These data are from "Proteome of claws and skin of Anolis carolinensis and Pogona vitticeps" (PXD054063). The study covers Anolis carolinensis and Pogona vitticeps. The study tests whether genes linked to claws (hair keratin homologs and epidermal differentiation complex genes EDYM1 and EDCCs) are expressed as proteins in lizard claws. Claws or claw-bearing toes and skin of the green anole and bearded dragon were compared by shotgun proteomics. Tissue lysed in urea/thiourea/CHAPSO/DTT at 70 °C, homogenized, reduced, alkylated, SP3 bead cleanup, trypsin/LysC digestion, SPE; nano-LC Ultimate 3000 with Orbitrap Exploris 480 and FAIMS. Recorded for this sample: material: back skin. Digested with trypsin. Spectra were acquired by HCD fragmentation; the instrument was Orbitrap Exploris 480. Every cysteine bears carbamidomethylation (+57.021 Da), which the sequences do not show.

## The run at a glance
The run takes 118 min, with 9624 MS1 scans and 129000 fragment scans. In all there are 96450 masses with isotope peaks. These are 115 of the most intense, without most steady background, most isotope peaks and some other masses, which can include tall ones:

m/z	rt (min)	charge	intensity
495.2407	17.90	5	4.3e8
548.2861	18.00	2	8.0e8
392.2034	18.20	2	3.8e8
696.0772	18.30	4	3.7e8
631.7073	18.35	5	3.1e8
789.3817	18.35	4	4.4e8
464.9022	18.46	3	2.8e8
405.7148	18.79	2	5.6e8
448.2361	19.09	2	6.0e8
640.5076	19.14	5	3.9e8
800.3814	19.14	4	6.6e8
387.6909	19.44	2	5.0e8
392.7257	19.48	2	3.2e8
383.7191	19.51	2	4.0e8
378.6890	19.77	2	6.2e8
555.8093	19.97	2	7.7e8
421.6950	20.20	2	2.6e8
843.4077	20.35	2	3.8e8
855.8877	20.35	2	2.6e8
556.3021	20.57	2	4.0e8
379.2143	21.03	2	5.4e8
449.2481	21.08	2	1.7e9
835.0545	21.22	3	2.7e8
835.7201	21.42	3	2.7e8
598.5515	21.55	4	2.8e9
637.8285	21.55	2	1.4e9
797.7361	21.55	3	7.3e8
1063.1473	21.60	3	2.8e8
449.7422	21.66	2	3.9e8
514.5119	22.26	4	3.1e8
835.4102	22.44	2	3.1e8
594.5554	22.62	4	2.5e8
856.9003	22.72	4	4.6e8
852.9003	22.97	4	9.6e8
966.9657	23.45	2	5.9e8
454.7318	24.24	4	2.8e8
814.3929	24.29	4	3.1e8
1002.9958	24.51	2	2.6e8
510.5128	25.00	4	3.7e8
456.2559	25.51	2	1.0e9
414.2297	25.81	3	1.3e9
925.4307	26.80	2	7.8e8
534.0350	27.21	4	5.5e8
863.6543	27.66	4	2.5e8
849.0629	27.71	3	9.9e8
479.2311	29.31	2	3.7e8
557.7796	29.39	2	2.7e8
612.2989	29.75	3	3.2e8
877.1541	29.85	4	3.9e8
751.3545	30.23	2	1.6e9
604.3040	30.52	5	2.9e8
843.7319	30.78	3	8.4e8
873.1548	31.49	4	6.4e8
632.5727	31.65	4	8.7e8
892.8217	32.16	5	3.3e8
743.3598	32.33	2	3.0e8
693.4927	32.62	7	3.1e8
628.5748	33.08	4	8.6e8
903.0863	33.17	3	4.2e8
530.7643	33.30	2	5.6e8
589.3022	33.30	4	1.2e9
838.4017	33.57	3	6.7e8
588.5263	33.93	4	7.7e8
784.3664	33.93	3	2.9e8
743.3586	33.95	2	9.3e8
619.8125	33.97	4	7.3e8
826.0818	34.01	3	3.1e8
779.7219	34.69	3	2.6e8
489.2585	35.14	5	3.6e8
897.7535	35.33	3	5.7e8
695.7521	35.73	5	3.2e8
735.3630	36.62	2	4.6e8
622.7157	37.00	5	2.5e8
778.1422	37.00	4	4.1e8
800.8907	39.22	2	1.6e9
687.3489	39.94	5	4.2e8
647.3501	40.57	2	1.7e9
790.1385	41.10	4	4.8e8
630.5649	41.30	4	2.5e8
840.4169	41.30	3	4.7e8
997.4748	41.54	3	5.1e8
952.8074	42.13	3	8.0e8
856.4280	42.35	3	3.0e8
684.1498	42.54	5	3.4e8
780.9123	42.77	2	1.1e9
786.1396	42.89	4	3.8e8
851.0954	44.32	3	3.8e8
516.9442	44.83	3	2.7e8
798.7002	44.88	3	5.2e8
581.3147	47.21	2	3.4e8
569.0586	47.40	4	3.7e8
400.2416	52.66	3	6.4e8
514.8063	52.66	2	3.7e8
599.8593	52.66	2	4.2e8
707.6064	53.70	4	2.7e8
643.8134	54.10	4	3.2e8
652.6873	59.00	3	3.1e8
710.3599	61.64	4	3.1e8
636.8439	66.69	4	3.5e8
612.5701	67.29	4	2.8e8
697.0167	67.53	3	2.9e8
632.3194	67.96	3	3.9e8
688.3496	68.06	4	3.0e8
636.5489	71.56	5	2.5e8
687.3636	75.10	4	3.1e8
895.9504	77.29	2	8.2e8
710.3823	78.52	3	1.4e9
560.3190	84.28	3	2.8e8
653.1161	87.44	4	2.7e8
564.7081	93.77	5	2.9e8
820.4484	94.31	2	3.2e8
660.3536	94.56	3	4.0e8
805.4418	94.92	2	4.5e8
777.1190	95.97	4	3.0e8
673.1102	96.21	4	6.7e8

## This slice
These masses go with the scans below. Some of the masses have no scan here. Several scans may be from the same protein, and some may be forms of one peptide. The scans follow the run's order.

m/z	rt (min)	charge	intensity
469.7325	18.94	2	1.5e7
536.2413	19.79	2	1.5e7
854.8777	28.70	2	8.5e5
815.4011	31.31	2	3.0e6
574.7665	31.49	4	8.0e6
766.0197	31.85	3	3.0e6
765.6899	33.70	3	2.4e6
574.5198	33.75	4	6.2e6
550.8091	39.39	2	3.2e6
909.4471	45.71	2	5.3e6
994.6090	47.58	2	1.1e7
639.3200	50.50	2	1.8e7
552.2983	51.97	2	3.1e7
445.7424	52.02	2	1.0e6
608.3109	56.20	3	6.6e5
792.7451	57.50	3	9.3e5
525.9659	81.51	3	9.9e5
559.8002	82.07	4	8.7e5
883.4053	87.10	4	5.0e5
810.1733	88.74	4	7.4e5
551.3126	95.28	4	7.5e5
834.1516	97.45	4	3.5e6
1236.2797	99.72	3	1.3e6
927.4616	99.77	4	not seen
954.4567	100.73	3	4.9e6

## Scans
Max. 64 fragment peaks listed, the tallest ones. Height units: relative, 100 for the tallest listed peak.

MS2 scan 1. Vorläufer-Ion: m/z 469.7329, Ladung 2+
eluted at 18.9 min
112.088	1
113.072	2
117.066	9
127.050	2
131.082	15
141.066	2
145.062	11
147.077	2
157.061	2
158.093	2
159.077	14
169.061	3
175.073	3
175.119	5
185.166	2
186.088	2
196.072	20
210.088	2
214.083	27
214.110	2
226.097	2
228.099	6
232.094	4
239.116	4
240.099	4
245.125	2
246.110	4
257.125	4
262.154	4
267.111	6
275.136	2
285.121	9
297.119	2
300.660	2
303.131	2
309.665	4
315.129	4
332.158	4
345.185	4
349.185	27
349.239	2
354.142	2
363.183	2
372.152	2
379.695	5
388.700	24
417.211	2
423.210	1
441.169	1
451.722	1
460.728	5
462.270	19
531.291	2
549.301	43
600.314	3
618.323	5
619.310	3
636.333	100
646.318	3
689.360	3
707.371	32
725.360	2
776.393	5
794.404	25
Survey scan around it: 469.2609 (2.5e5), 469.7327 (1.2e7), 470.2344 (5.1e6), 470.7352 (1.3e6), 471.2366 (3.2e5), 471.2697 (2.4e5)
Peak labels:
* 175.119 = y1
* 262.154 = y2
* 349.185 = y3
* 462.270 = y4
* 549.301 = y5
* 636.333 = y6
* 707.371 = y7
* 794.404 = y8
* 145.062 = b2
* 232.094 = b3
* 303.131 = b4
* 158.093 = y1-NH3
* 245.125 = y2-NH3
* 332.158 = y3-NH3
* 531.291 = y5-H2O
* 618.323 = y6-H2O
* 619.310 = y6-NH3
* 309.665 = y6-H2O++
* 689.360 = y7-H2O
* 345.185 = y7-H2O++
* 776.393 = y8-H2O
* 388.700 = y8-H2O++
* 127.050 = b2-H2O
* 214.083 = b3-H2O
* 285.121 = b4-H2O
* 372.152 = b5-H2O
* 117.066 = a2
* 275.136 = a4
* 460.728 = parent-H2O++
* 131.082 = internal-SA-CO
* 141.066 = internal-SA-H2O
* 147.077 = internal-SS-CO
* 157.061 = internal-SS-H2O
* 159.077 = internal-SA
* 175.073 = internal-SS
* 228.099 = internal-SSA-H2O
* 246.110 = internal-SSA
* 112.088 = R-NH3 immonium
First choice: GSSASSISSR (99%)
From: Desmin (DES, A0A6J0THG0)

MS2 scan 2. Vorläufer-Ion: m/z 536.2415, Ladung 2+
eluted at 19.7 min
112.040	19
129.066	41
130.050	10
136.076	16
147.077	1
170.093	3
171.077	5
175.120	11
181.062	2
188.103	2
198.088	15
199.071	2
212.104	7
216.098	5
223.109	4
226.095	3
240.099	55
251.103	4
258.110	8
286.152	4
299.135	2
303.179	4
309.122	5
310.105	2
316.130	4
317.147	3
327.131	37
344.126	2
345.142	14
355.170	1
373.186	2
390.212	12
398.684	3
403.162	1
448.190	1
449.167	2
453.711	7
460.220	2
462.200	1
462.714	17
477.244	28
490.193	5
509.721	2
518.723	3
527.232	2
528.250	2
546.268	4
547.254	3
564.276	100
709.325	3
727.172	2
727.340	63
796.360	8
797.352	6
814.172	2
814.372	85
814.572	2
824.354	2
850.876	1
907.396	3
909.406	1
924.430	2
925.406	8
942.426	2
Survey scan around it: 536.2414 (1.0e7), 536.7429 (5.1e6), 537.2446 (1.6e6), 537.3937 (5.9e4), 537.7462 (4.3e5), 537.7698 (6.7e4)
Peak labels:
* 175.120 = y1
* 303.179 = y2
* 390.212 = y3
* 477.244 = y4
* 564.276 = y5
* 727.340 = y6
* 814.372 = y7
* 942.426 = y8
* 130.050 = b1
* 258.110 = b2
* 345.142 = b3
* 286.152 = y2-NH3
* 373.186 = y3-NH3
* 460.220 = y4-NH3
* 546.268 = y5-H2O
* 547.254 = y5-NH3
* 709.325 = y6-H2O
* 355.170 = y6-H2O++
* 796.360 = y7-H2O
* 797.352 = y7-NH3
* 398.684 = y7-H2O++
* 925.406 = y8-NH3
* 462.714 = y8-H2O++
* 240.099 = b2-H2O
* 327.131 = b3-H2O
* 490.193 = b4-H2O
* 317.147 = a3
* 527.232 = parent-H2O++
* 188.103 = internal-QS-CO
* 198.088 = internal-QS-H2O
* 216.098 = internal-QS
* 223.109 = internal-SY-CO
* 251.103 = internal-SY
* 136.076 = Y immonium
First choice: (+42.01)-SQSYSSSQR (99%)
From: Desmin (DES, A0A6J0THG0)

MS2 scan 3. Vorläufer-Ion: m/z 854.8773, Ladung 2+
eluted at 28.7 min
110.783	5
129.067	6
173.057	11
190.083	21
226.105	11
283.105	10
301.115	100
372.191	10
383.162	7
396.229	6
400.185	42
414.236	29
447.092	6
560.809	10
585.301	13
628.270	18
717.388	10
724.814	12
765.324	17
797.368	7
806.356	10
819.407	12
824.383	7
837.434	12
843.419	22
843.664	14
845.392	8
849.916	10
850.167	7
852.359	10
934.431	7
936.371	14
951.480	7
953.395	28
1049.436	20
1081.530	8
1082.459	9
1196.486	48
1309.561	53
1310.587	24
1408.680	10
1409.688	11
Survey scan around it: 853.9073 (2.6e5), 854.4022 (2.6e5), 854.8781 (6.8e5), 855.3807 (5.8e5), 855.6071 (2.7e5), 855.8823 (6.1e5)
Peak labels:
* 628.270 = y5
* 765.324 = y6
* 852.359 = y7
* 953.395 = y8
* 1082.459 = y9
* 1196.486 = y10
* 1309.561 = y11
* 797.368 = y14++
* 173.057 = b2
* 301.115 = b3
* 400.185 = b4
* 724.814 = b13++
* 283.105 = b3-H2O
* 383.162 = b4-NH3
* 372.191 = a4
First choice: DGQVINETSHHDDLE (99%)
From: Vimentin (VIM, A0A6J0UNM8)

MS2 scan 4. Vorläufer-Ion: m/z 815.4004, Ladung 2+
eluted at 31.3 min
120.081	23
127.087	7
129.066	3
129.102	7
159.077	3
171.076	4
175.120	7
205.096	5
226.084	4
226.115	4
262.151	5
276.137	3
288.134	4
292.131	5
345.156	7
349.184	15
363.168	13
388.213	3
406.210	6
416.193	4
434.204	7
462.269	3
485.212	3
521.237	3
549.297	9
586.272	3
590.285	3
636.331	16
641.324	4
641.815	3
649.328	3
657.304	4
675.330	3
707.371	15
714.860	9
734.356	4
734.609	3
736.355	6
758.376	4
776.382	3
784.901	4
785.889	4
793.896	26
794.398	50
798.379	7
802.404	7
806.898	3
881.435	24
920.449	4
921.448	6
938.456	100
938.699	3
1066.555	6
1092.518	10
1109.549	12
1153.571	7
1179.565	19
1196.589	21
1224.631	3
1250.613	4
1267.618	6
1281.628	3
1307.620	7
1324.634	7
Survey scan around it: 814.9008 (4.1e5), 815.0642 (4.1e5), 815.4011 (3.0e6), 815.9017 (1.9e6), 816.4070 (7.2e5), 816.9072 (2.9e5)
Compared with scan 1, the neutral mass is about 691.34 Da heavier. Shared peaks include that scan's y1, y2, y3, y4, y5, y6, y7 and y8.
Peak labels:
* 175.120 = y1
* 262.151 = y2
* 349.184 = y3
* 462.269 = y4
* 549.297 = y5
* 636.331 = y6
* 707.371 = y7
* 794.398 = y8
* 881.435 = y9
* 938.456 = y10
* 1109.549 = y11
* 1196.589 = y12
* 1267.618 = y13
* 1324.634 = y14
* 736.355 = y15++
* 159.077 = b2
* 363.168 = b4
* 434.204 = b5
* 521.237 = b6
* 1281.628 = b14
* 776.382 = y8-H2O
* 920.449 = y10-H2O
* 1092.518 = y11-NH3
* 1179.565 = y12-NH3
* 590.285 = y12-NH3++
* 1250.613 = y13-NH3
* 1307.620 = y14-NH3
* 288.134 = b3-H2O
* 345.156 = b4-H2O
* 416.193 = b5-H2O
* 406.210 = a5
* 129.066 = internal-GA
* 205.096 = internal-FG
* 276.137 = internal-FGA
* 292.131 = internal-SFG
* 120.081 = F immonium
First choice: ASFGASK(+43.01)GSSASSISSR (90%)
From: Desmin (DES, A0A6J0THG0)

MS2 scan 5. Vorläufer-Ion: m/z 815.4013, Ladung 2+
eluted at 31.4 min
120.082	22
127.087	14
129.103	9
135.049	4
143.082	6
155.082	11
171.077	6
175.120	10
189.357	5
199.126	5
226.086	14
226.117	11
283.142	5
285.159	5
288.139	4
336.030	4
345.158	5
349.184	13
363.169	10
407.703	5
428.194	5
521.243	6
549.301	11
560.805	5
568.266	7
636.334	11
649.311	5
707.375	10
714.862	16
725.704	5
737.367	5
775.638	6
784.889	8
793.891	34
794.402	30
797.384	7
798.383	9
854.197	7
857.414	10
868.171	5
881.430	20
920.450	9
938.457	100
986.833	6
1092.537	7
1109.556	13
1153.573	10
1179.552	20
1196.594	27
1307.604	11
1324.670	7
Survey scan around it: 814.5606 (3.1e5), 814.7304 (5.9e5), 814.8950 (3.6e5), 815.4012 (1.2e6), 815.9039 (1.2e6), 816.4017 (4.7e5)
Same precursor as scan 4 and at about the same time. Shared peaks include scan 4's y5, y6, y7, y8, y9, y10, y11 and y12.
Peak labels:
* 175.120 = y1
* 349.184 = y3
* 549.301 = y5
* 636.334 = y6
* 707.375 = y7
* 794.402 = y8
* 881.430 = y9
* 938.457 = y10
* 1109.556 = y11
* 1196.594 = y12
* 1324.670 = y14
* 363.169 = b4
* 521.243 = b6
* 920.450 = y10-H2O
* 1092.537 = y11-NH3
* 1179.552 = y12-NH3
* 288.139 = b3-H2O
* 345.158 = b4-H2O
* 120.082 = F immonium
First choice: ASFGASK(+43.01)GSSASSISSR (90%)
From: Desmin (DES, A0A6J0THG0)

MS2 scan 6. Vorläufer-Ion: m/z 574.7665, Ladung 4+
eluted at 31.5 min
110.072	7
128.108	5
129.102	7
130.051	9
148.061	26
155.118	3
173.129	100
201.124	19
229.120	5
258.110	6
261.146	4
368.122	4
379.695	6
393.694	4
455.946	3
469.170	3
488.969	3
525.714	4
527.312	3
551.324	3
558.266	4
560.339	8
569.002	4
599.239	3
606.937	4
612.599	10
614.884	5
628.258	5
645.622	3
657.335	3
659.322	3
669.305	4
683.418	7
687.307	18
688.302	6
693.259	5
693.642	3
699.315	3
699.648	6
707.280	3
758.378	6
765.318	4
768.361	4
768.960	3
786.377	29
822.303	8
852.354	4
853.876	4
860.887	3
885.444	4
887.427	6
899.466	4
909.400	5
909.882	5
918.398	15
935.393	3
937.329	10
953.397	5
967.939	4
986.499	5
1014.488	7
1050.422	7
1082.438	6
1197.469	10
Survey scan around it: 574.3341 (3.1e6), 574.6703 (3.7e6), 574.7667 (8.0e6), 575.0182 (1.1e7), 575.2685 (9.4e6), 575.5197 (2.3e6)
Against scan 3, this peptide measures about 587.30 Da heavier. Recurring here: that scan's y5, y6, y7, y8 and y9.
Peak labels:
* 148.061 = y1
* 261.146 = y2
* 628.258 = y5
* 765.318 = y6
* 852.354 = y7
* 953.397 = y8
* 1082.438 = y9
* 1197.469 = y10
* 599.239 = y10++
* 699.315 = y18+++
* 201.124 = b2
* 887.427 = b8
* 986.499 = b9
* 130.051 = y1-H2O
* 935.393 = y8-H2O
* 173.129 = a2
* 229.120 = internal-VE
* 368.122 = internal-HDD
* 110.072 = H immonium
* 699.648 = y18+++ 13C
First choice: TVETRDGQVIN(+0.98)ETSHHDDLE (98%)
From: Vimentin (VIM, A0A6J0UNM8)

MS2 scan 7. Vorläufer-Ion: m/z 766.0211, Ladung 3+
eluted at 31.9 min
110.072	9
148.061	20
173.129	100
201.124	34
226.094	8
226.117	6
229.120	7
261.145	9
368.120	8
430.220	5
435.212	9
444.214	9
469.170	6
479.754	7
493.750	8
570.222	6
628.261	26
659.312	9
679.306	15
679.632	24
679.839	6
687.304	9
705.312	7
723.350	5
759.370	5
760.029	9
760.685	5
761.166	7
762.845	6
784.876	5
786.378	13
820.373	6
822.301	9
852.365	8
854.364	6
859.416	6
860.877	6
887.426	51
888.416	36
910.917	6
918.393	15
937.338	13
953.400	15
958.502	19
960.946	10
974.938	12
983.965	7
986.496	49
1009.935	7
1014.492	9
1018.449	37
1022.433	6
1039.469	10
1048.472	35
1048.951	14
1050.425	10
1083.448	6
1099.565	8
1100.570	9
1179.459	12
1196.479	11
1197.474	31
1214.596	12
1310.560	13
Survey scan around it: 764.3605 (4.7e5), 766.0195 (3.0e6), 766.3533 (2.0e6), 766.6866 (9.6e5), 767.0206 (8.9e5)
The same neutral mass as scan 6, in a different charge state and at about the same time. Recurring here: that scan's b8, b9, y1, y2, y5, y7, y8 and y10.
Peak labels:
* 148.061 = y1
* 261.145 = y2
* 628.261 = y5
* 852.365 = y7
* 953.400 = y8
* 1197.474 = y10
* 1310.560 = y11
* 705.312 = y12++
* 1048.472 = y18++
* 201.124 = b2
* 759.370 = b7
* 887.426 = b8
* 444.214 = b8++
* 986.496 = b9
* 493.750 = b9++
* 1099.565 = b10
* 1214.596 = b11
* 960.946 = b17++
* 1018.449 = b18++
* 1179.459 = y10-H2O
* 974.938 = y17-H2O++
* 1039.469 = y18-H2O++
* 435.212 = b8-H2O++
* 1009.935 = b18-NH3++
* 173.129 = a2
* 958.502 = a9
* 760.029 = parent-H2O+++
* 229.120 = internal-VE
* 368.120 = internal-HDD
* 110.072 = H immonium
* 1100.570 = b10 13C
First choice: TVETRDGQVIN(+0.98)ETSHHDDLE (95%)
From: Vimentin (VIM, A0A6J0UNM8)

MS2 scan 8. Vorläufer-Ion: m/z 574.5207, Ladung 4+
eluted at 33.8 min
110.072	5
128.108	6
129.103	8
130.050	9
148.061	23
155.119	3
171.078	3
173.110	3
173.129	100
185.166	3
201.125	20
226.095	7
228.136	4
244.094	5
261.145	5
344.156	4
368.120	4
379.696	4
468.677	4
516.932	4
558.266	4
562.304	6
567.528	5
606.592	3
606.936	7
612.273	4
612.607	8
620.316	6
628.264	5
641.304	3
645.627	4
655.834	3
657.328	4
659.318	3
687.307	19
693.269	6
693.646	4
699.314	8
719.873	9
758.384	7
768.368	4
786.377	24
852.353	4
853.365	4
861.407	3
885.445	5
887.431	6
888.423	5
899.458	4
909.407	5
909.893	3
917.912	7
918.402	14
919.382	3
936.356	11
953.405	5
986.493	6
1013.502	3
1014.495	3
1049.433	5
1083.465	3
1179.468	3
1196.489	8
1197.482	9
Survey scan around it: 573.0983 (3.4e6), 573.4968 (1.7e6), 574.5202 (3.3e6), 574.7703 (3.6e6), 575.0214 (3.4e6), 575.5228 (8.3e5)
Against scan 6, this peptide measures about 0.98 Da lighter. Shared peaks include that scan's b2, b8, b9, y1, y2, y5, y7 and y8. Moved by the same mass: that scan's y10 to 1196.489.
Peak labels:
* 148.061 = y1
* 261.145 = y2
* 628.264 = y5
* 852.353 = y7
* 953.405 = y8
* 1196.489 = y10
* 201.125 = b2
* 887.431 = b8
* 986.493 = b9
* 130.050 = y1-H2O
* 1179.468 = y10-NH3
* 173.129 = a2
* 228.136 = internal-QV
* 244.094 = internal-NE
* 368.120 = internal-HDD
* 110.072 = H immonium
* 1197.482 = y10 13C
First choice: TVETRDGQVINETSHHDDLE (90%)
From: Vimentin (VIM, A0A6J0UNM8)

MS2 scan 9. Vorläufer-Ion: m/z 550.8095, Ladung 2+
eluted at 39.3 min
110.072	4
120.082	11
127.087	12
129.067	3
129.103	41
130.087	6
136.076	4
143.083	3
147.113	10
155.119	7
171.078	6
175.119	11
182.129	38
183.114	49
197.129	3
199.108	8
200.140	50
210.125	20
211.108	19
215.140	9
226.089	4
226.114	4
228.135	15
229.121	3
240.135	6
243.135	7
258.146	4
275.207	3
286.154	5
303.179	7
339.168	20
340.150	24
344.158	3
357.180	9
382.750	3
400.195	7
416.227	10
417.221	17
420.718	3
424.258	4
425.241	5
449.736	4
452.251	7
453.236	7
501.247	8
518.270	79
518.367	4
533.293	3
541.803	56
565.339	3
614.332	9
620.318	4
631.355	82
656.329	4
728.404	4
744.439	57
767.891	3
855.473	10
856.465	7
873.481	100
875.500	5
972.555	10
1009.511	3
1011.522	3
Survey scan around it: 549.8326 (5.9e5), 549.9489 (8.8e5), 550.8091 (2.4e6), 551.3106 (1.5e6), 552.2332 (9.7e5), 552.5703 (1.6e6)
Peak labels:
* 175.119 = y1
* 303.179 = y2
* 417.221 = y3
* 518.270 = y4
* 631.355 = y5
* 744.439 = y6
* 873.481 = y7
* 972.555 = y8
* 228.135 = b2
* 357.180 = b3
* 286.154 = y2-NH3
* 400.195 = y3-NH3
* 501.247 = y4-NH3
* 614.332 = y5-NH3
* 855.473 = y7-H2O
* 210.125 = b2-H2O
* 211.108 = b2-NH3
* 339.168 = b3-H2O
* 340.150 = b3-NH3
* 452.251 = b4-H2O
* 453.236 = b4-NH3
* 565.339 = b5-H2O
* 200.140 = a2
* 541.803 = parent-H2O++
* 197.129 = internal-LT-H2O
* 215.140 = internal-LT
* 229.121 = internal-VE
* 243.135 = internal-EL
* 344.158 = internal-TNQ
First choice: QVELLTNQR (99%)
From: Desmin (DES, A0A6J0THG0)

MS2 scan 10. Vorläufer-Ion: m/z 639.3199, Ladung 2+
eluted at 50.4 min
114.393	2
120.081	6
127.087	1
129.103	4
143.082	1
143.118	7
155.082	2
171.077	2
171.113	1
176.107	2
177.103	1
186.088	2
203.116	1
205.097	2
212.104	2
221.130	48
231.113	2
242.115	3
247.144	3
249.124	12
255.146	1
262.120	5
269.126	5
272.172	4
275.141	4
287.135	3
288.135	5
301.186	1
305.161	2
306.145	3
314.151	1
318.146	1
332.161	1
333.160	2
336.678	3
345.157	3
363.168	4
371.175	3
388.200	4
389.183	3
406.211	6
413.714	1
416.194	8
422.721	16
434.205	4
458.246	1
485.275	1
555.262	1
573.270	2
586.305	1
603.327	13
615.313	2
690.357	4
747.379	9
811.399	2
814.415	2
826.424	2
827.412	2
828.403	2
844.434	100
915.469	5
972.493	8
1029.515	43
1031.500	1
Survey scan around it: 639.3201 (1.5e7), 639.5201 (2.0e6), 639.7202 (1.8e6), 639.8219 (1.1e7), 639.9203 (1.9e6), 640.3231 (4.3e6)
Peak labels:
* 272.172 = y2
* 603.327 = y5
* 690.357 = y6
* 747.379 = y7
* 844.434 = y8
* 422.721 = y8++
* 915.469 = y9
* 972.493 = y10
* 1029.515 = y11
* 249.124 = b2
* 306.145 = b3
* 363.168 = b4
* 434.205 = b5
* 255.146 = y2-NH3
* 586.305 = y5-NH3
* 336.678 = y6-H2O++
* 826.424 = y8-H2O
* 827.412 = y8-NH3
* 413.714 = y8-H2O++
* 231.113 = b2-H2O
* 288.135 = b3-H2O
* 345.157 = b4-H2O
* 416.194 = b5-H2O
* 221.130 = a2
* 406.211 = a5
* 127.087 = internal-PG-CO
* 155.082 = internal-PG
* 177.103 = internal-FG-CO
* 186.088 = internal-GGA
* 205.097 = internal-FG
* 242.115 = internal-PGS
* 262.120 = internal-FGG
* 314.151 = internal-PSF-H2O
* 332.161 = internal-PSF
* 333.160 = internal-FGGA
* 573.270 = internal-PGSPSF
* 120.081 = F immonium
First choice: TFGGAPGSPSFPR (99%)
From: Desmin (DES, A0A6J0THG0)

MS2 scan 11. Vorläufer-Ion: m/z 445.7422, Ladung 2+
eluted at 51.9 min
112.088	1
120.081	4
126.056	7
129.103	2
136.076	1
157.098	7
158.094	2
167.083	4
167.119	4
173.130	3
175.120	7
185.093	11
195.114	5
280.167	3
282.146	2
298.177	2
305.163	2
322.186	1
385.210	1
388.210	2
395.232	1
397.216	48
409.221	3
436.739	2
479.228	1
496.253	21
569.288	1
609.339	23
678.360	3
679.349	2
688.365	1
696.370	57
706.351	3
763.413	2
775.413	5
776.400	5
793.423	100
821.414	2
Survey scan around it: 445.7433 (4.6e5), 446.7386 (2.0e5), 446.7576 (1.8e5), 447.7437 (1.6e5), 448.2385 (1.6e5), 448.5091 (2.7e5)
Peak labels:
* 175.120 = y1
* 322.186 = y2
* 409.221 = y3
* 496.253 = y4
* 609.339 = y5
* 696.370 = y6
* 793.423 = y7
* 397.216 = y7++
* 195.114 = b2
* 282.146 = b3
* 395.232 = b4
* 158.094 = y1-NH3
* 305.163 = y2-NH3
* 479.228 = y4-NH3
* 678.360 = y6-H2O
* 679.349 = y6-NH3
* 775.413 = y7-H2O
* 776.400 = y7-NH3
* 388.210 = y7-H2O++
* 167.119 = a2
* 436.739 = parent-H2O++
* 157.098 = internal-PS-CO
* 167.083 = internal-PS-H2O
* 185.093 = internal-PS
* 280.167 = internal-PSL-H2O
* 298.177 = internal-PSL
* 385.210 = internal-PSLS
* 112.088 = R-NH3 immonium
* 120.081 = F immonium
First choice: PPSLSSFR (99%)
From: Desmin (DES, A0A6J0THG0)

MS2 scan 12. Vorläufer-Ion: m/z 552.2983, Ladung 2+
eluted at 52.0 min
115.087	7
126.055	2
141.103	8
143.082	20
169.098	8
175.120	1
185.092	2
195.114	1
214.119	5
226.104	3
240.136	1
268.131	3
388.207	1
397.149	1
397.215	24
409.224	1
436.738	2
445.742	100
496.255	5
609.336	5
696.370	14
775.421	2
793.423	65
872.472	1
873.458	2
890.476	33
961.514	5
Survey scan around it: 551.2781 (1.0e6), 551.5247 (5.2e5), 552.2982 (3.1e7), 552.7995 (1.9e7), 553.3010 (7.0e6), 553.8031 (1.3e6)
Compared with scan 11, this peptide measures about 213.11 Da heavier. Shared peaks include scan 11's y1, y3, y4, y5, y6, y7 and y7++.
Peak labels:
* 175.120 = y1
* 409.224 = y3
* 496.255 = y4
* 609.336 = y5
* 696.370 = y6
* 793.423 = y7
* 397.215 = y7++
* 890.476 = y8
* 445.742 = y8++
* 961.514 = y9
* 143.082 = b2
* 214.119 = b3
* 388.207 = y7-H2O++
* 872.472 = y8-H2O
* 873.458 = y8-NH3
* 436.738 = y8-H2O++
* 115.087 = a2
* 141.103 = internal-AP-CO
* 169.098 = internal-AP
* 185.092 = internal-PS
* 195.114 = internal-PP
* 240.136 = internal-AAP
First choice: AAAPPSLSSFR (99%)
From: Desmin (DES, A0A6J0THG0)

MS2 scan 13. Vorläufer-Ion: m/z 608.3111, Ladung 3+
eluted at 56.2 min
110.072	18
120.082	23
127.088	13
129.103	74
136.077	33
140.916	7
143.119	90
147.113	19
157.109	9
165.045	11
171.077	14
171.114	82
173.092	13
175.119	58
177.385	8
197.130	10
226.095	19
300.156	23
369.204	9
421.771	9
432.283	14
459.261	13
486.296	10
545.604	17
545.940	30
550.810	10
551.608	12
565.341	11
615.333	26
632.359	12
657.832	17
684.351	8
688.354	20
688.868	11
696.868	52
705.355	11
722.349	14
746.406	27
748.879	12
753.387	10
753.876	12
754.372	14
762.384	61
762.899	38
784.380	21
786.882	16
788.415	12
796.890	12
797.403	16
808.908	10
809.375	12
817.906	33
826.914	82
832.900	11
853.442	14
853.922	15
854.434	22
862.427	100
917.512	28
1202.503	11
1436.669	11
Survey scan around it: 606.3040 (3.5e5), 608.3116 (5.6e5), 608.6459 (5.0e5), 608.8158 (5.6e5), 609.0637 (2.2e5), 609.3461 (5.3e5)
Peak labels:
* 175.119 = y1
* 421.771 = y6++
* 486.296 = y7++
* 550.810 = y8++
* 615.333 = y9++
* 696.868 = y10++
* 762.384 = y11++
* 826.914 = y12++
* 551.608 = y12+++
* 862.427 = y13++
* 171.114 = b2
* 300.156 = b3
* 157.109 = y1-H2O
* 688.354 = y10-NH3++
* 753.387 = y11-H2O++
* 753.876 = y11-NH3++
* 817.906 = y12-H2O++
* 853.922 = y13-NH3++
* 143.119 = a2
* 136.077 = Y immonium
* 754.372 = y11-NH3++ 13C
First choice: VAEMYEEELRELRR (99%)
From: Desmin (DES, A0A6J0THG0)

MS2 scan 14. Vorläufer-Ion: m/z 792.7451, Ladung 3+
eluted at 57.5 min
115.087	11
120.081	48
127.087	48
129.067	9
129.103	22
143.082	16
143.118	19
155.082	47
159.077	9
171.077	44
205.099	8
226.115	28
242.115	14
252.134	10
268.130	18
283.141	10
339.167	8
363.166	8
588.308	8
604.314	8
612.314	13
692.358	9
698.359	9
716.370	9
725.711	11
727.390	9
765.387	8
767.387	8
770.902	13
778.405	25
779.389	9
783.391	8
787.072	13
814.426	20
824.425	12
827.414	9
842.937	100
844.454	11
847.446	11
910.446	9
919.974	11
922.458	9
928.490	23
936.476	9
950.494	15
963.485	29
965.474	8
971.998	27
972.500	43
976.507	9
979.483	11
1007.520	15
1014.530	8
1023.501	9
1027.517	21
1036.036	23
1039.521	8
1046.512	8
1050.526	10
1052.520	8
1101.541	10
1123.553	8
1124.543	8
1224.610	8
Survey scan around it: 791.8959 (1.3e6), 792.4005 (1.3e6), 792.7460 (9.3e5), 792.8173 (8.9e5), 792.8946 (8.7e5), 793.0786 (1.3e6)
Peak labels:
* 727.390 = y13++
* 770.902 = y14++
* 814.426 = y15++
* 842.937 = y16++
* 928.490 = y17++
* 971.998 = y18++
* 1007.520 = y19++
* 1036.036 = y20++
* 159.077 = b2
* 363.166 = b4
* 1101.541 = b22++
* 919.974 = y17-NH3++
* 963.485 = y18-NH3++
* 1027.517 = y20-NH3++
* 787.072 = parent-NH3+++
* 120.081 = F immonium
* 972.500 = y18++ 13C
First choice: ASFGASK(+43.01)GSSASSISSRVYQVTR (40%); none of these (60%)
From: Desmin (DES, A0A6J0THG0), if the peptide is right

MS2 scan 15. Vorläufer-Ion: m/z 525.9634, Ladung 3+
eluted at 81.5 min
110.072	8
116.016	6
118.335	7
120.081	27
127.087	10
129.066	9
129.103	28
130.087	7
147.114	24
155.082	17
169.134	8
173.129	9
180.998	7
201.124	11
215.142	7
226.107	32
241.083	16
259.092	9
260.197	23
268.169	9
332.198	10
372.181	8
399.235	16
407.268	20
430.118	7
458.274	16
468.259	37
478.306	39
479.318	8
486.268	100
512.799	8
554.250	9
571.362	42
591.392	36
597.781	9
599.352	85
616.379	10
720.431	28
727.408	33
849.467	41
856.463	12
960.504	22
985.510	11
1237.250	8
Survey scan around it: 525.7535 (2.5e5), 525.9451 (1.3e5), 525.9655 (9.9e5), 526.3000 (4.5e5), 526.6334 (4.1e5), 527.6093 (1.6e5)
Peak labels:
* 147.114 = y1
* 260.197 = y2
* 407.268 = y3
* 478.306 = y4
* 591.392 = y5
* 720.431 = y6
* 849.467 = y7
* 399.235 = b3
* 486.268 = b4
* 599.352 = b5
* 727.408 = b6
* 856.463 = b7
* 985.510 = b8
* 129.103 = y1-H2O
* 130.087 = y1-NH3
* 960.504 = y8-NH3
* 127.087 = b2-NH3++
* 468.259 = b4-H2O
* 458.274 = a4
* 173.129 = internal-SL-CO
* 201.124 = internal-SL
* 241.083 = internal-EE-H2O
* 259.092 = internal-EE
* 332.198 = internal-IAF
* 120.081 = F immonium
First choice: RIESLQEEIAFLK (99%)
From: Desmin (DES, A0A6J0THG0)

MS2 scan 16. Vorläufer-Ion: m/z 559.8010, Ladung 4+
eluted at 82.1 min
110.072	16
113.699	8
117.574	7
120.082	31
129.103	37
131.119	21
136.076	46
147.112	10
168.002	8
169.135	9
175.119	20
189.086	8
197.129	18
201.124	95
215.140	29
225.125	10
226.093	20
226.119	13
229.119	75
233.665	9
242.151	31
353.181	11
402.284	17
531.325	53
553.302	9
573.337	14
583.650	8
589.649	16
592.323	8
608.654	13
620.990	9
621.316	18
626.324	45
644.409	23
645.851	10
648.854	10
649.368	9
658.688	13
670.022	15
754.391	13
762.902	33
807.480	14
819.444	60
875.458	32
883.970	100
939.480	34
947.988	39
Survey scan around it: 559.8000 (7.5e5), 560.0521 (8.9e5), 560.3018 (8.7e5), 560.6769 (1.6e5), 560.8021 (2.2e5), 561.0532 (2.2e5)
Peak labels:
* 175.119 = y1
* 402.284 = y3
* 531.325 = y4
* 644.409 = y5
* 807.480 = y6
* 762.902 = y12++
* 819.444 = y13++
* 883.970 = y14++
* 589.649 = y14+++
* 947.988 = y15++
* 670.022 = y16+++
* 229.119 = b2
* 754.391 = y12-NH3++
* 875.458 = y14-NH3++
* 939.480 = y15-NH3++
* 201.124 = a2
* 242.151 = internal-LQ
* 120.082 = F immonium
* 136.076 = Y immonium
First choice: VELQELNDRFANYIEKVR (99%)
From: Desmin (DES, A0A6J0THG0)

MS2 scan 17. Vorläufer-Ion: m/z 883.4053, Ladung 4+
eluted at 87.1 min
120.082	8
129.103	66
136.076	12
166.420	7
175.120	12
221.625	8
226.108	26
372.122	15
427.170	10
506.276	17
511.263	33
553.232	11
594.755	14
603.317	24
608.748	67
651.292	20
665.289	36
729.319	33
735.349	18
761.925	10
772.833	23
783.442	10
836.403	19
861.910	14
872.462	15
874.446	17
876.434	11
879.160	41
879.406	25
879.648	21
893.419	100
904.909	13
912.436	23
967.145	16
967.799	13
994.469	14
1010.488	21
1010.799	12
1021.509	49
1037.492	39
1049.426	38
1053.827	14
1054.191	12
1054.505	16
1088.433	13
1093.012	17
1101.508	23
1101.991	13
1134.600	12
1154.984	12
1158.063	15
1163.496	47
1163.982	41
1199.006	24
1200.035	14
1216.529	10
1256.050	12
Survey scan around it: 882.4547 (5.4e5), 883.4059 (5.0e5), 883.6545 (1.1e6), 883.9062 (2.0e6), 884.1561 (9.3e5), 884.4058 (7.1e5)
Peak labels:
* 175.120 = y1
* 506.276 = y4
* 735.349 = y6
* 836.403 = y7
* 893.419 = y8
* 1021.509 = y9
* 511.263 = y9++
* 1134.600 = y10
* 603.317 = y11++
* 861.910 = y15++
* 912.436 = y16++
* 1037.492 = y18++
* 1101.508 = y19++
* 1158.063 = y20++
* 967.145 = y24+++
* 1053.827 = y26+++
* 372.122 = b3
* 1088.433 = b8
* 608.748 = b9++
* 665.289 = b10++
* 729.319 = b11++
* 772.833 = b12++
* 1049.426 = b16++
* 1163.496 = b18++
* 1199.006 = b19++
* 1093.012 = y19-NH3++
* 1154.984 = b18-NH3++
* 879.160 = parent-NH3++++
* 136.076 = Y immonium
* 879.406 = parent-NH3++++ 13C
First choice: (-17.03)-QEMMEYRHQIQSYTCEIDALKGTNDSLMR (99%)
From: Desmin (DES, A0A6J0THG0)

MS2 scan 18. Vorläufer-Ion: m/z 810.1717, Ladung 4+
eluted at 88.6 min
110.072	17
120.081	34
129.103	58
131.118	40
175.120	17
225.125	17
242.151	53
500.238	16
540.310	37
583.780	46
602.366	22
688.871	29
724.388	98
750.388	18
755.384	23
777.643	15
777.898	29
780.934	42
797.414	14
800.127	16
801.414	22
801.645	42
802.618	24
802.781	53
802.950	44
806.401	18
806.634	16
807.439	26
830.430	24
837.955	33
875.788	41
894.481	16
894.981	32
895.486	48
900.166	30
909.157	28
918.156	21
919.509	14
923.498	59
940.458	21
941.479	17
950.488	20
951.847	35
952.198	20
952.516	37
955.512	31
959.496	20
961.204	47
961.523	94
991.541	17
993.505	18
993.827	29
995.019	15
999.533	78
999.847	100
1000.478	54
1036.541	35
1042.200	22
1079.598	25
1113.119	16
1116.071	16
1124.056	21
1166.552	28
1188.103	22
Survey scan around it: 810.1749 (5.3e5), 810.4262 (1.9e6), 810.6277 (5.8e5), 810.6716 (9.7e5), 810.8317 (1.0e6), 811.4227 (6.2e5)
Peak labels:
* 175.120 = y1
* 602.366 = y6
* 688.871 = y13++
* 724.388 = y14++
* 780.934 = y15++
* 837.955 = y16++
* 894.981 = y17++
* 959.496 = y18++
* 995.019 = y19++
* 1124.056 = y21++
* 1188.103 = y22++
* 875.788 = y24+++
* 1042.200 = y28+++
* 242.151 = b2
* 500.238 = b4
* 750.388 = b6
* 950.488 = y18-H2O++
* 225.125 = b2-NH3
* 110.072 = H immonium
* 120.081 = F immonium
* 895.486 = y17++ 13C
First choice: LQEEIHLKEEAENNLAAFRADVDAATLAR (99%)
From: Desmin (DES, A0A6J0THG0)

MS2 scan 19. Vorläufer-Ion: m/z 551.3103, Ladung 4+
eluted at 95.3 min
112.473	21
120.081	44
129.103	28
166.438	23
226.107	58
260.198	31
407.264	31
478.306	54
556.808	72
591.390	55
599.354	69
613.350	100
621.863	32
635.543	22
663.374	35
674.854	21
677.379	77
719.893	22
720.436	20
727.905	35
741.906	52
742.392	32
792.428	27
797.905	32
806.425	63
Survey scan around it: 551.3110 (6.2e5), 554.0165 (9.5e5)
Compared with scan 15, this peptide measures about 626.34 Da heavier. The peaks in common include that scan's y2, y3, y4, y5 and y6.
Peak labels:
* 260.198 = y2
* 407.264 = y3
* 478.306 = y4
* 591.390 = y5
* 720.436 = y6
* 556.808 = b9++
* 613.350 = b10++
* 677.379 = b11++
* 741.906 = b12++
* 806.425 = b13++
* 129.103 = y1-H2O
* 797.905 = b13-NH3++
* 120.081 = F immonium
First choice: IDLERRIESLQEEIAFLK (90%)
From: Desmin (DES, A0A6J0THG0)

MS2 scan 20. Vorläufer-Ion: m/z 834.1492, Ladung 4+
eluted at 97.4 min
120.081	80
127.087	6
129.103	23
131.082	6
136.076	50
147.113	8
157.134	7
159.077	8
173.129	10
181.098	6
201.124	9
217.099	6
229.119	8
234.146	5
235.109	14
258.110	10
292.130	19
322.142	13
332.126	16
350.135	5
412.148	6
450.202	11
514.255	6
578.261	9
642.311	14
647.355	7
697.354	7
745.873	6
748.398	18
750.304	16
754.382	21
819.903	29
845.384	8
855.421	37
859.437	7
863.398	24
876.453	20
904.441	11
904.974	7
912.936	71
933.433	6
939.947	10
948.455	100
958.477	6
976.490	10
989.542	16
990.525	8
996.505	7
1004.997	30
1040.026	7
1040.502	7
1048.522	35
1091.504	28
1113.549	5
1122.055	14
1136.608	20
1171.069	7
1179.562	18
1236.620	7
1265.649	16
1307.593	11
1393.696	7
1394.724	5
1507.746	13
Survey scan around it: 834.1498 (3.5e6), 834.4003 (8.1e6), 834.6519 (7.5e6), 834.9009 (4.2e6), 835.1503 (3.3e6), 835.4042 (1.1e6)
Peak labels:
* 147.113 = y1
* 647.355 = y5
* 748.398 = y6
* 876.453 = y7
* 989.542 = y8
* 1136.608 = y9
* 1265.649 = y10
* 697.354 = y11++
* 1507.746 = y12
* 754.382 = y12++
* 819.903 = y13++
* 855.421 = y14++
* 912.936 = y15++
* 948.455 = y16++
* 1004.997 = y17++
* 1048.522 = y18++
* 1122.055 = y19++
* 1179.562 = y20++
* 159.077 = b2
* 322.142 = b3
* 450.202 = b4
* 578.261 = b6
* 750.304 = b8
* 863.398 = b9
* 1091.504 = b11
* 129.103 = y1-H2O
* 859.437 = y7-NH3
* 745.873 = y12-NH3++
* 939.947 = y16-NH3++
* 845.384 = b9-H2O
* 958.477 = b10-H2O
* 1307.593 = b13-H2O
* 131.082 = a2
* 173.129 = internal-SL-CO
* 201.124 = internal-SL
* 229.119 = internal-DL
* 235.109 = internal-AY
* 258.110 = internal-QE
* 292.130 = internal-YQ
* 332.126 = internal-DFS-H2O
* 350.135 = internal-DFS
* 120.081 = F immonium
* 136.076 = Y immonium
First choice: SAYQGAGDLLDFSLADAMNQEFLQTRTNEK (99%)
From: Desmin (DES, A0A6J0THG0)

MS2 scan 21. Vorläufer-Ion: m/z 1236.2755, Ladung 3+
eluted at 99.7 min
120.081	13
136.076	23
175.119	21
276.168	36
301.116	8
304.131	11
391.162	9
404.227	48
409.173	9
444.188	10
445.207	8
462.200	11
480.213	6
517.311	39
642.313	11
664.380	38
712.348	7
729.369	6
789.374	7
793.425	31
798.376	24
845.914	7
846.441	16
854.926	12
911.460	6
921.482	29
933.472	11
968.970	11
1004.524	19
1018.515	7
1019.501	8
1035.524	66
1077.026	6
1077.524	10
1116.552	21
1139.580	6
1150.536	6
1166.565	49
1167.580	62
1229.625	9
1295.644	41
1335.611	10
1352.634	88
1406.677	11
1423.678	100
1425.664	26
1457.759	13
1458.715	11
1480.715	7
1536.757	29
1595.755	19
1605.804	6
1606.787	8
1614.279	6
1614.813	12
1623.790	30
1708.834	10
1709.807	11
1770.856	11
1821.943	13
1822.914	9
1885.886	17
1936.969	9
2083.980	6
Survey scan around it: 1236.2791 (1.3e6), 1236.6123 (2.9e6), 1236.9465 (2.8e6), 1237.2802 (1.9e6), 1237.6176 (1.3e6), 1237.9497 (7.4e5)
Peak labels:
* 175.119 = y1
* 276.168 = y2
* 404.227 = y3
* 517.311 = y4
* 664.380 = y5
* 793.425 = y6
* 921.482 = y7
* 1035.524 = y8
* 1166.565 = y9
* 1536.757 = y13
* 1623.790 = y14
* 1770.856 = y15
* 1885.886 = y16
* 1614.279 = y29++
* 409.173 = b4
* 480.213 = b5
* 846.441 = b8
* 933.472 = b9
* 1004.524 = b10
* 1167.580 = b11
* 1295.644 = b12
* 1423.678 = b14
* 712.348 = b14++
* 1480.715 = b15
* 1595.755 = b16
* 798.376 = b16++
* 1708.834 = b17
* 854.926 = b17++
* 1821.943 = b18
* 911.460 = b18++
* 1936.969 = b19
* 968.970 = b19++
* 2083.980 = b20
* 1018.515 = y8-NH3
* 1605.804 = y29-NH3++
* 304.131 = b3-H2O
* 391.162 = b4-H2O
* 462.200 = b5-H2O
* 1150.536 = b11-NH3
* 1406.677 = b14-NH3
* 789.374 = b16-H2O++
* 845.914 = b17-H2O++
* 1077.026 = b21-H2O++
* 1077.524 = b21-NH3++
* 1139.580 = a11
* 301.116 = internal-GAGD
* 120.081 = F immonium
* 136.076 = Y immonium
First choice: ASYSAPLRSAYQGAGDLLDFSLADAMNQEFLQTR (99%)
From: Desmin (DES, A0A6J0THG0)

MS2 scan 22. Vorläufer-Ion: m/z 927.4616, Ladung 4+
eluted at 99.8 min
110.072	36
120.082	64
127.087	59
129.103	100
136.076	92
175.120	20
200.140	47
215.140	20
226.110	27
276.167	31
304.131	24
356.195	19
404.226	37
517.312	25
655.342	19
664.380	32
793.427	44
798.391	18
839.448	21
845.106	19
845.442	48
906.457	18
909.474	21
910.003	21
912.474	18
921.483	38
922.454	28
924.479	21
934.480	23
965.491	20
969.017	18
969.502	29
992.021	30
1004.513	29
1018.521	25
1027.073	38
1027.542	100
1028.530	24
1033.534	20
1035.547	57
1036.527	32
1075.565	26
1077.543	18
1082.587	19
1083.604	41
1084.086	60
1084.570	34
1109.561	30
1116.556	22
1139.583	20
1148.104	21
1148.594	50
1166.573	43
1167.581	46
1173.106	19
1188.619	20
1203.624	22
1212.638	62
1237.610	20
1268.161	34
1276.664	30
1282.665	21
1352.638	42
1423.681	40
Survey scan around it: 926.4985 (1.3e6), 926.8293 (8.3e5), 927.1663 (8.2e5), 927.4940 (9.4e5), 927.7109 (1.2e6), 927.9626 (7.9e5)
Same neutral mass as scan 21, at another charge and at about the same time. The peaks in common include that scan's y1, y2, y3, y4, y5, y6, y7 and y9.
Peak labels:
* 175.120 = y1
* 276.167 = y2
* 404.226 = y3
* 517.312 = y4
* 664.380 = y5
* 793.427 = y6
* 921.483 = y7
* 1166.573 = y9
* 1237.610 = y10
* 1004.513 = b10
* 1167.581 = b11
* 1352.638 = b13
* 1423.681 = b14
* 798.391 = b16++
* 304.131 = b3-H2O
* 1139.583 = a11
* 120.082 = F immonium
* 136.076 = Y immonium
First choice: ASYSAPLRSAYQGAGDLLDFSLADAMNQEFLQTR (90%)
From: Desmin (DES, A0A6J0THG0)

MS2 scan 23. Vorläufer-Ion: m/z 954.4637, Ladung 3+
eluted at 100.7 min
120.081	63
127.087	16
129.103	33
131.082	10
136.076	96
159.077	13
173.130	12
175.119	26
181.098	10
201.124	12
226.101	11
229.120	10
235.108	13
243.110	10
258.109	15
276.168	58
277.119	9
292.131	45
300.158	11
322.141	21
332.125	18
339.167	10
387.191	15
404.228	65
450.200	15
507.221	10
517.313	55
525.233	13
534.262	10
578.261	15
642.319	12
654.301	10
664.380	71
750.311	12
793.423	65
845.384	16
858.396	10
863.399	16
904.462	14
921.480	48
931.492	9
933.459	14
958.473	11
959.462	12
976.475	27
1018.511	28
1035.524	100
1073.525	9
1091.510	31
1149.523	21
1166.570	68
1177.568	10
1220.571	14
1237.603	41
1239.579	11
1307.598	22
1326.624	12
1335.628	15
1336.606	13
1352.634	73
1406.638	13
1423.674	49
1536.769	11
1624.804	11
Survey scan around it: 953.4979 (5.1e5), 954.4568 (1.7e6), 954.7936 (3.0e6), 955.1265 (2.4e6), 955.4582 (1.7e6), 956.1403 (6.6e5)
Relative to scan 20, this peptide measures about 472.20 Da lighter. Shared peaks include scan 20's b2, b3, b4, b6, b8, b9 and b11. Moved by the same mass: that scan's y12 to 1035.524 (y8 here).
Peak labels:
* 175.119 = y1
* 276.168 = y2
* 404.228 = y3
* 517.313 = y4
* 664.380 = y5
* 793.423 = y6
* 921.480 = y7
* 1035.524 = y8
* 1166.570 = y9
* 1237.603 = y10
* 1352.634 = y11
* 1423.674 = y12
* 1536.769 = y13
* 159.077 = b2
* 322.141 = b3
* 450.200 = b4
* 507.221 = b5
* 578.261 = b6
* 750.311 = b8
* 863.399 = b9
* 976.475 = b10
* 1091.510 = b11
* 904.462 = y7-NH3
* 1018.511 = y8-NH3
* 1406.638 = y12-NH3
* 845.384 = b9-H2O
* 958.473 = b10-H2O
* 959.462 = b10-NH3
* 1220.571 = b12-H2O
* 1307.598 = b13-H2O
* 131.082 = a2
* 173.130 = internal-SL-CO
* 201.124 = internal-SL
* 229.120 = internal-DL
* 235.108 = internal-AY
* 243.110 = internal-NQ
* 258.109 = internal-QE
* 277.119 = internal-EF
* 292.131 = internal-YQ
* 300.158 = internal-LAD
* 387.191 = internal-SLAD
* 120.081 = F immonium
* 136.076 = Y immonium
First choice: SAYQGAGDLLDFSLADAMNQEFLQTR (90%)
From: Desmin (DES, A0A6J0THG0)

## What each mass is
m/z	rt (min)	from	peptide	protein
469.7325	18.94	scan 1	GSSASSISSR	DES
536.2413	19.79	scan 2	(+42.01)-SQSYSSSQR	DES
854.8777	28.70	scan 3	DGQVINETSHHDDLE	VIM
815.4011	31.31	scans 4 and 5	ASFGASK(+43.01)GSSASSISSR	DES
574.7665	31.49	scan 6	TVETRDGQVIN(+0.98)ETSHHDDLE	VIM
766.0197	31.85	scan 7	TVETRDGQVIN(+0.98)ETSHHDDLE	VIM
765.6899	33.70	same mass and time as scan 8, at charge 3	TVETRDGQVINETSHHDDLE	VIM
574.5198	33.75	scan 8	TVETRDGQVINETSHHDDLE	VIM
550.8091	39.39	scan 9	QVELLTNQR	DES
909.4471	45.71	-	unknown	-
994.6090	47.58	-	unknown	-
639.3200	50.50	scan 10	TFGGAPGSPSFPR	DES
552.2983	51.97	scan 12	AAAPPSLSSFR	DES
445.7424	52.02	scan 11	PPSLSSFR	DES
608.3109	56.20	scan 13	VAEMYEEELRELRR	DES
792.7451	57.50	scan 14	ASFGASK(+43.01)GSSASSISSRVYQVTR (only a guess)	DES, if the peptide is right
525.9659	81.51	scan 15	RIESLQEEIAFLK	DES
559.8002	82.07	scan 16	VELQELNDRFANYIEKVR	DES
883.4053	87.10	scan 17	(-17.03)-QEMMEYRHQIQSYTCEIDALKGTNDSLMR	DES
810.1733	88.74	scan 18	LQEEIHLKEEAENNLAAFRADVDAATLAR	DES
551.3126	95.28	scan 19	IDLERRIESLQEEIAFLK	DES
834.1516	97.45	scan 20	SAYQGAGDLLDFSLADAMNQEFLQTRTNEK	DES
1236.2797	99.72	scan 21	ASYSAPLRSAYQGAGDLLDFSLADAMNQEFLQTR	DES
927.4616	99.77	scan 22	ASYSAPLRSAYQGAGDLLDFSLADAMNQEFLQTR	DES
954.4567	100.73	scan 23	SAYQGAGDLLDFSLADAMNQEFLQTR	DES

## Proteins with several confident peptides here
- Scans 1, 2, 4, 5, 9, 10, 11, 12, 13, 15, 16, 17, 18, 19, 20, 21, 22 and 23: 16 peptides of Desmin (DES, A0A6J0THG0). These scans cover residues 2-10, 17-46, 53-119, 143-165, 186-232 and 311-339 of its 462 residues. Scan 14 may belong here too.
- Scans 3, 6, 7 and 8: 2 peptides of Vimentin (VIM, A0A6J0UNM8). These scans cover residues 444-463 of its 463 residues.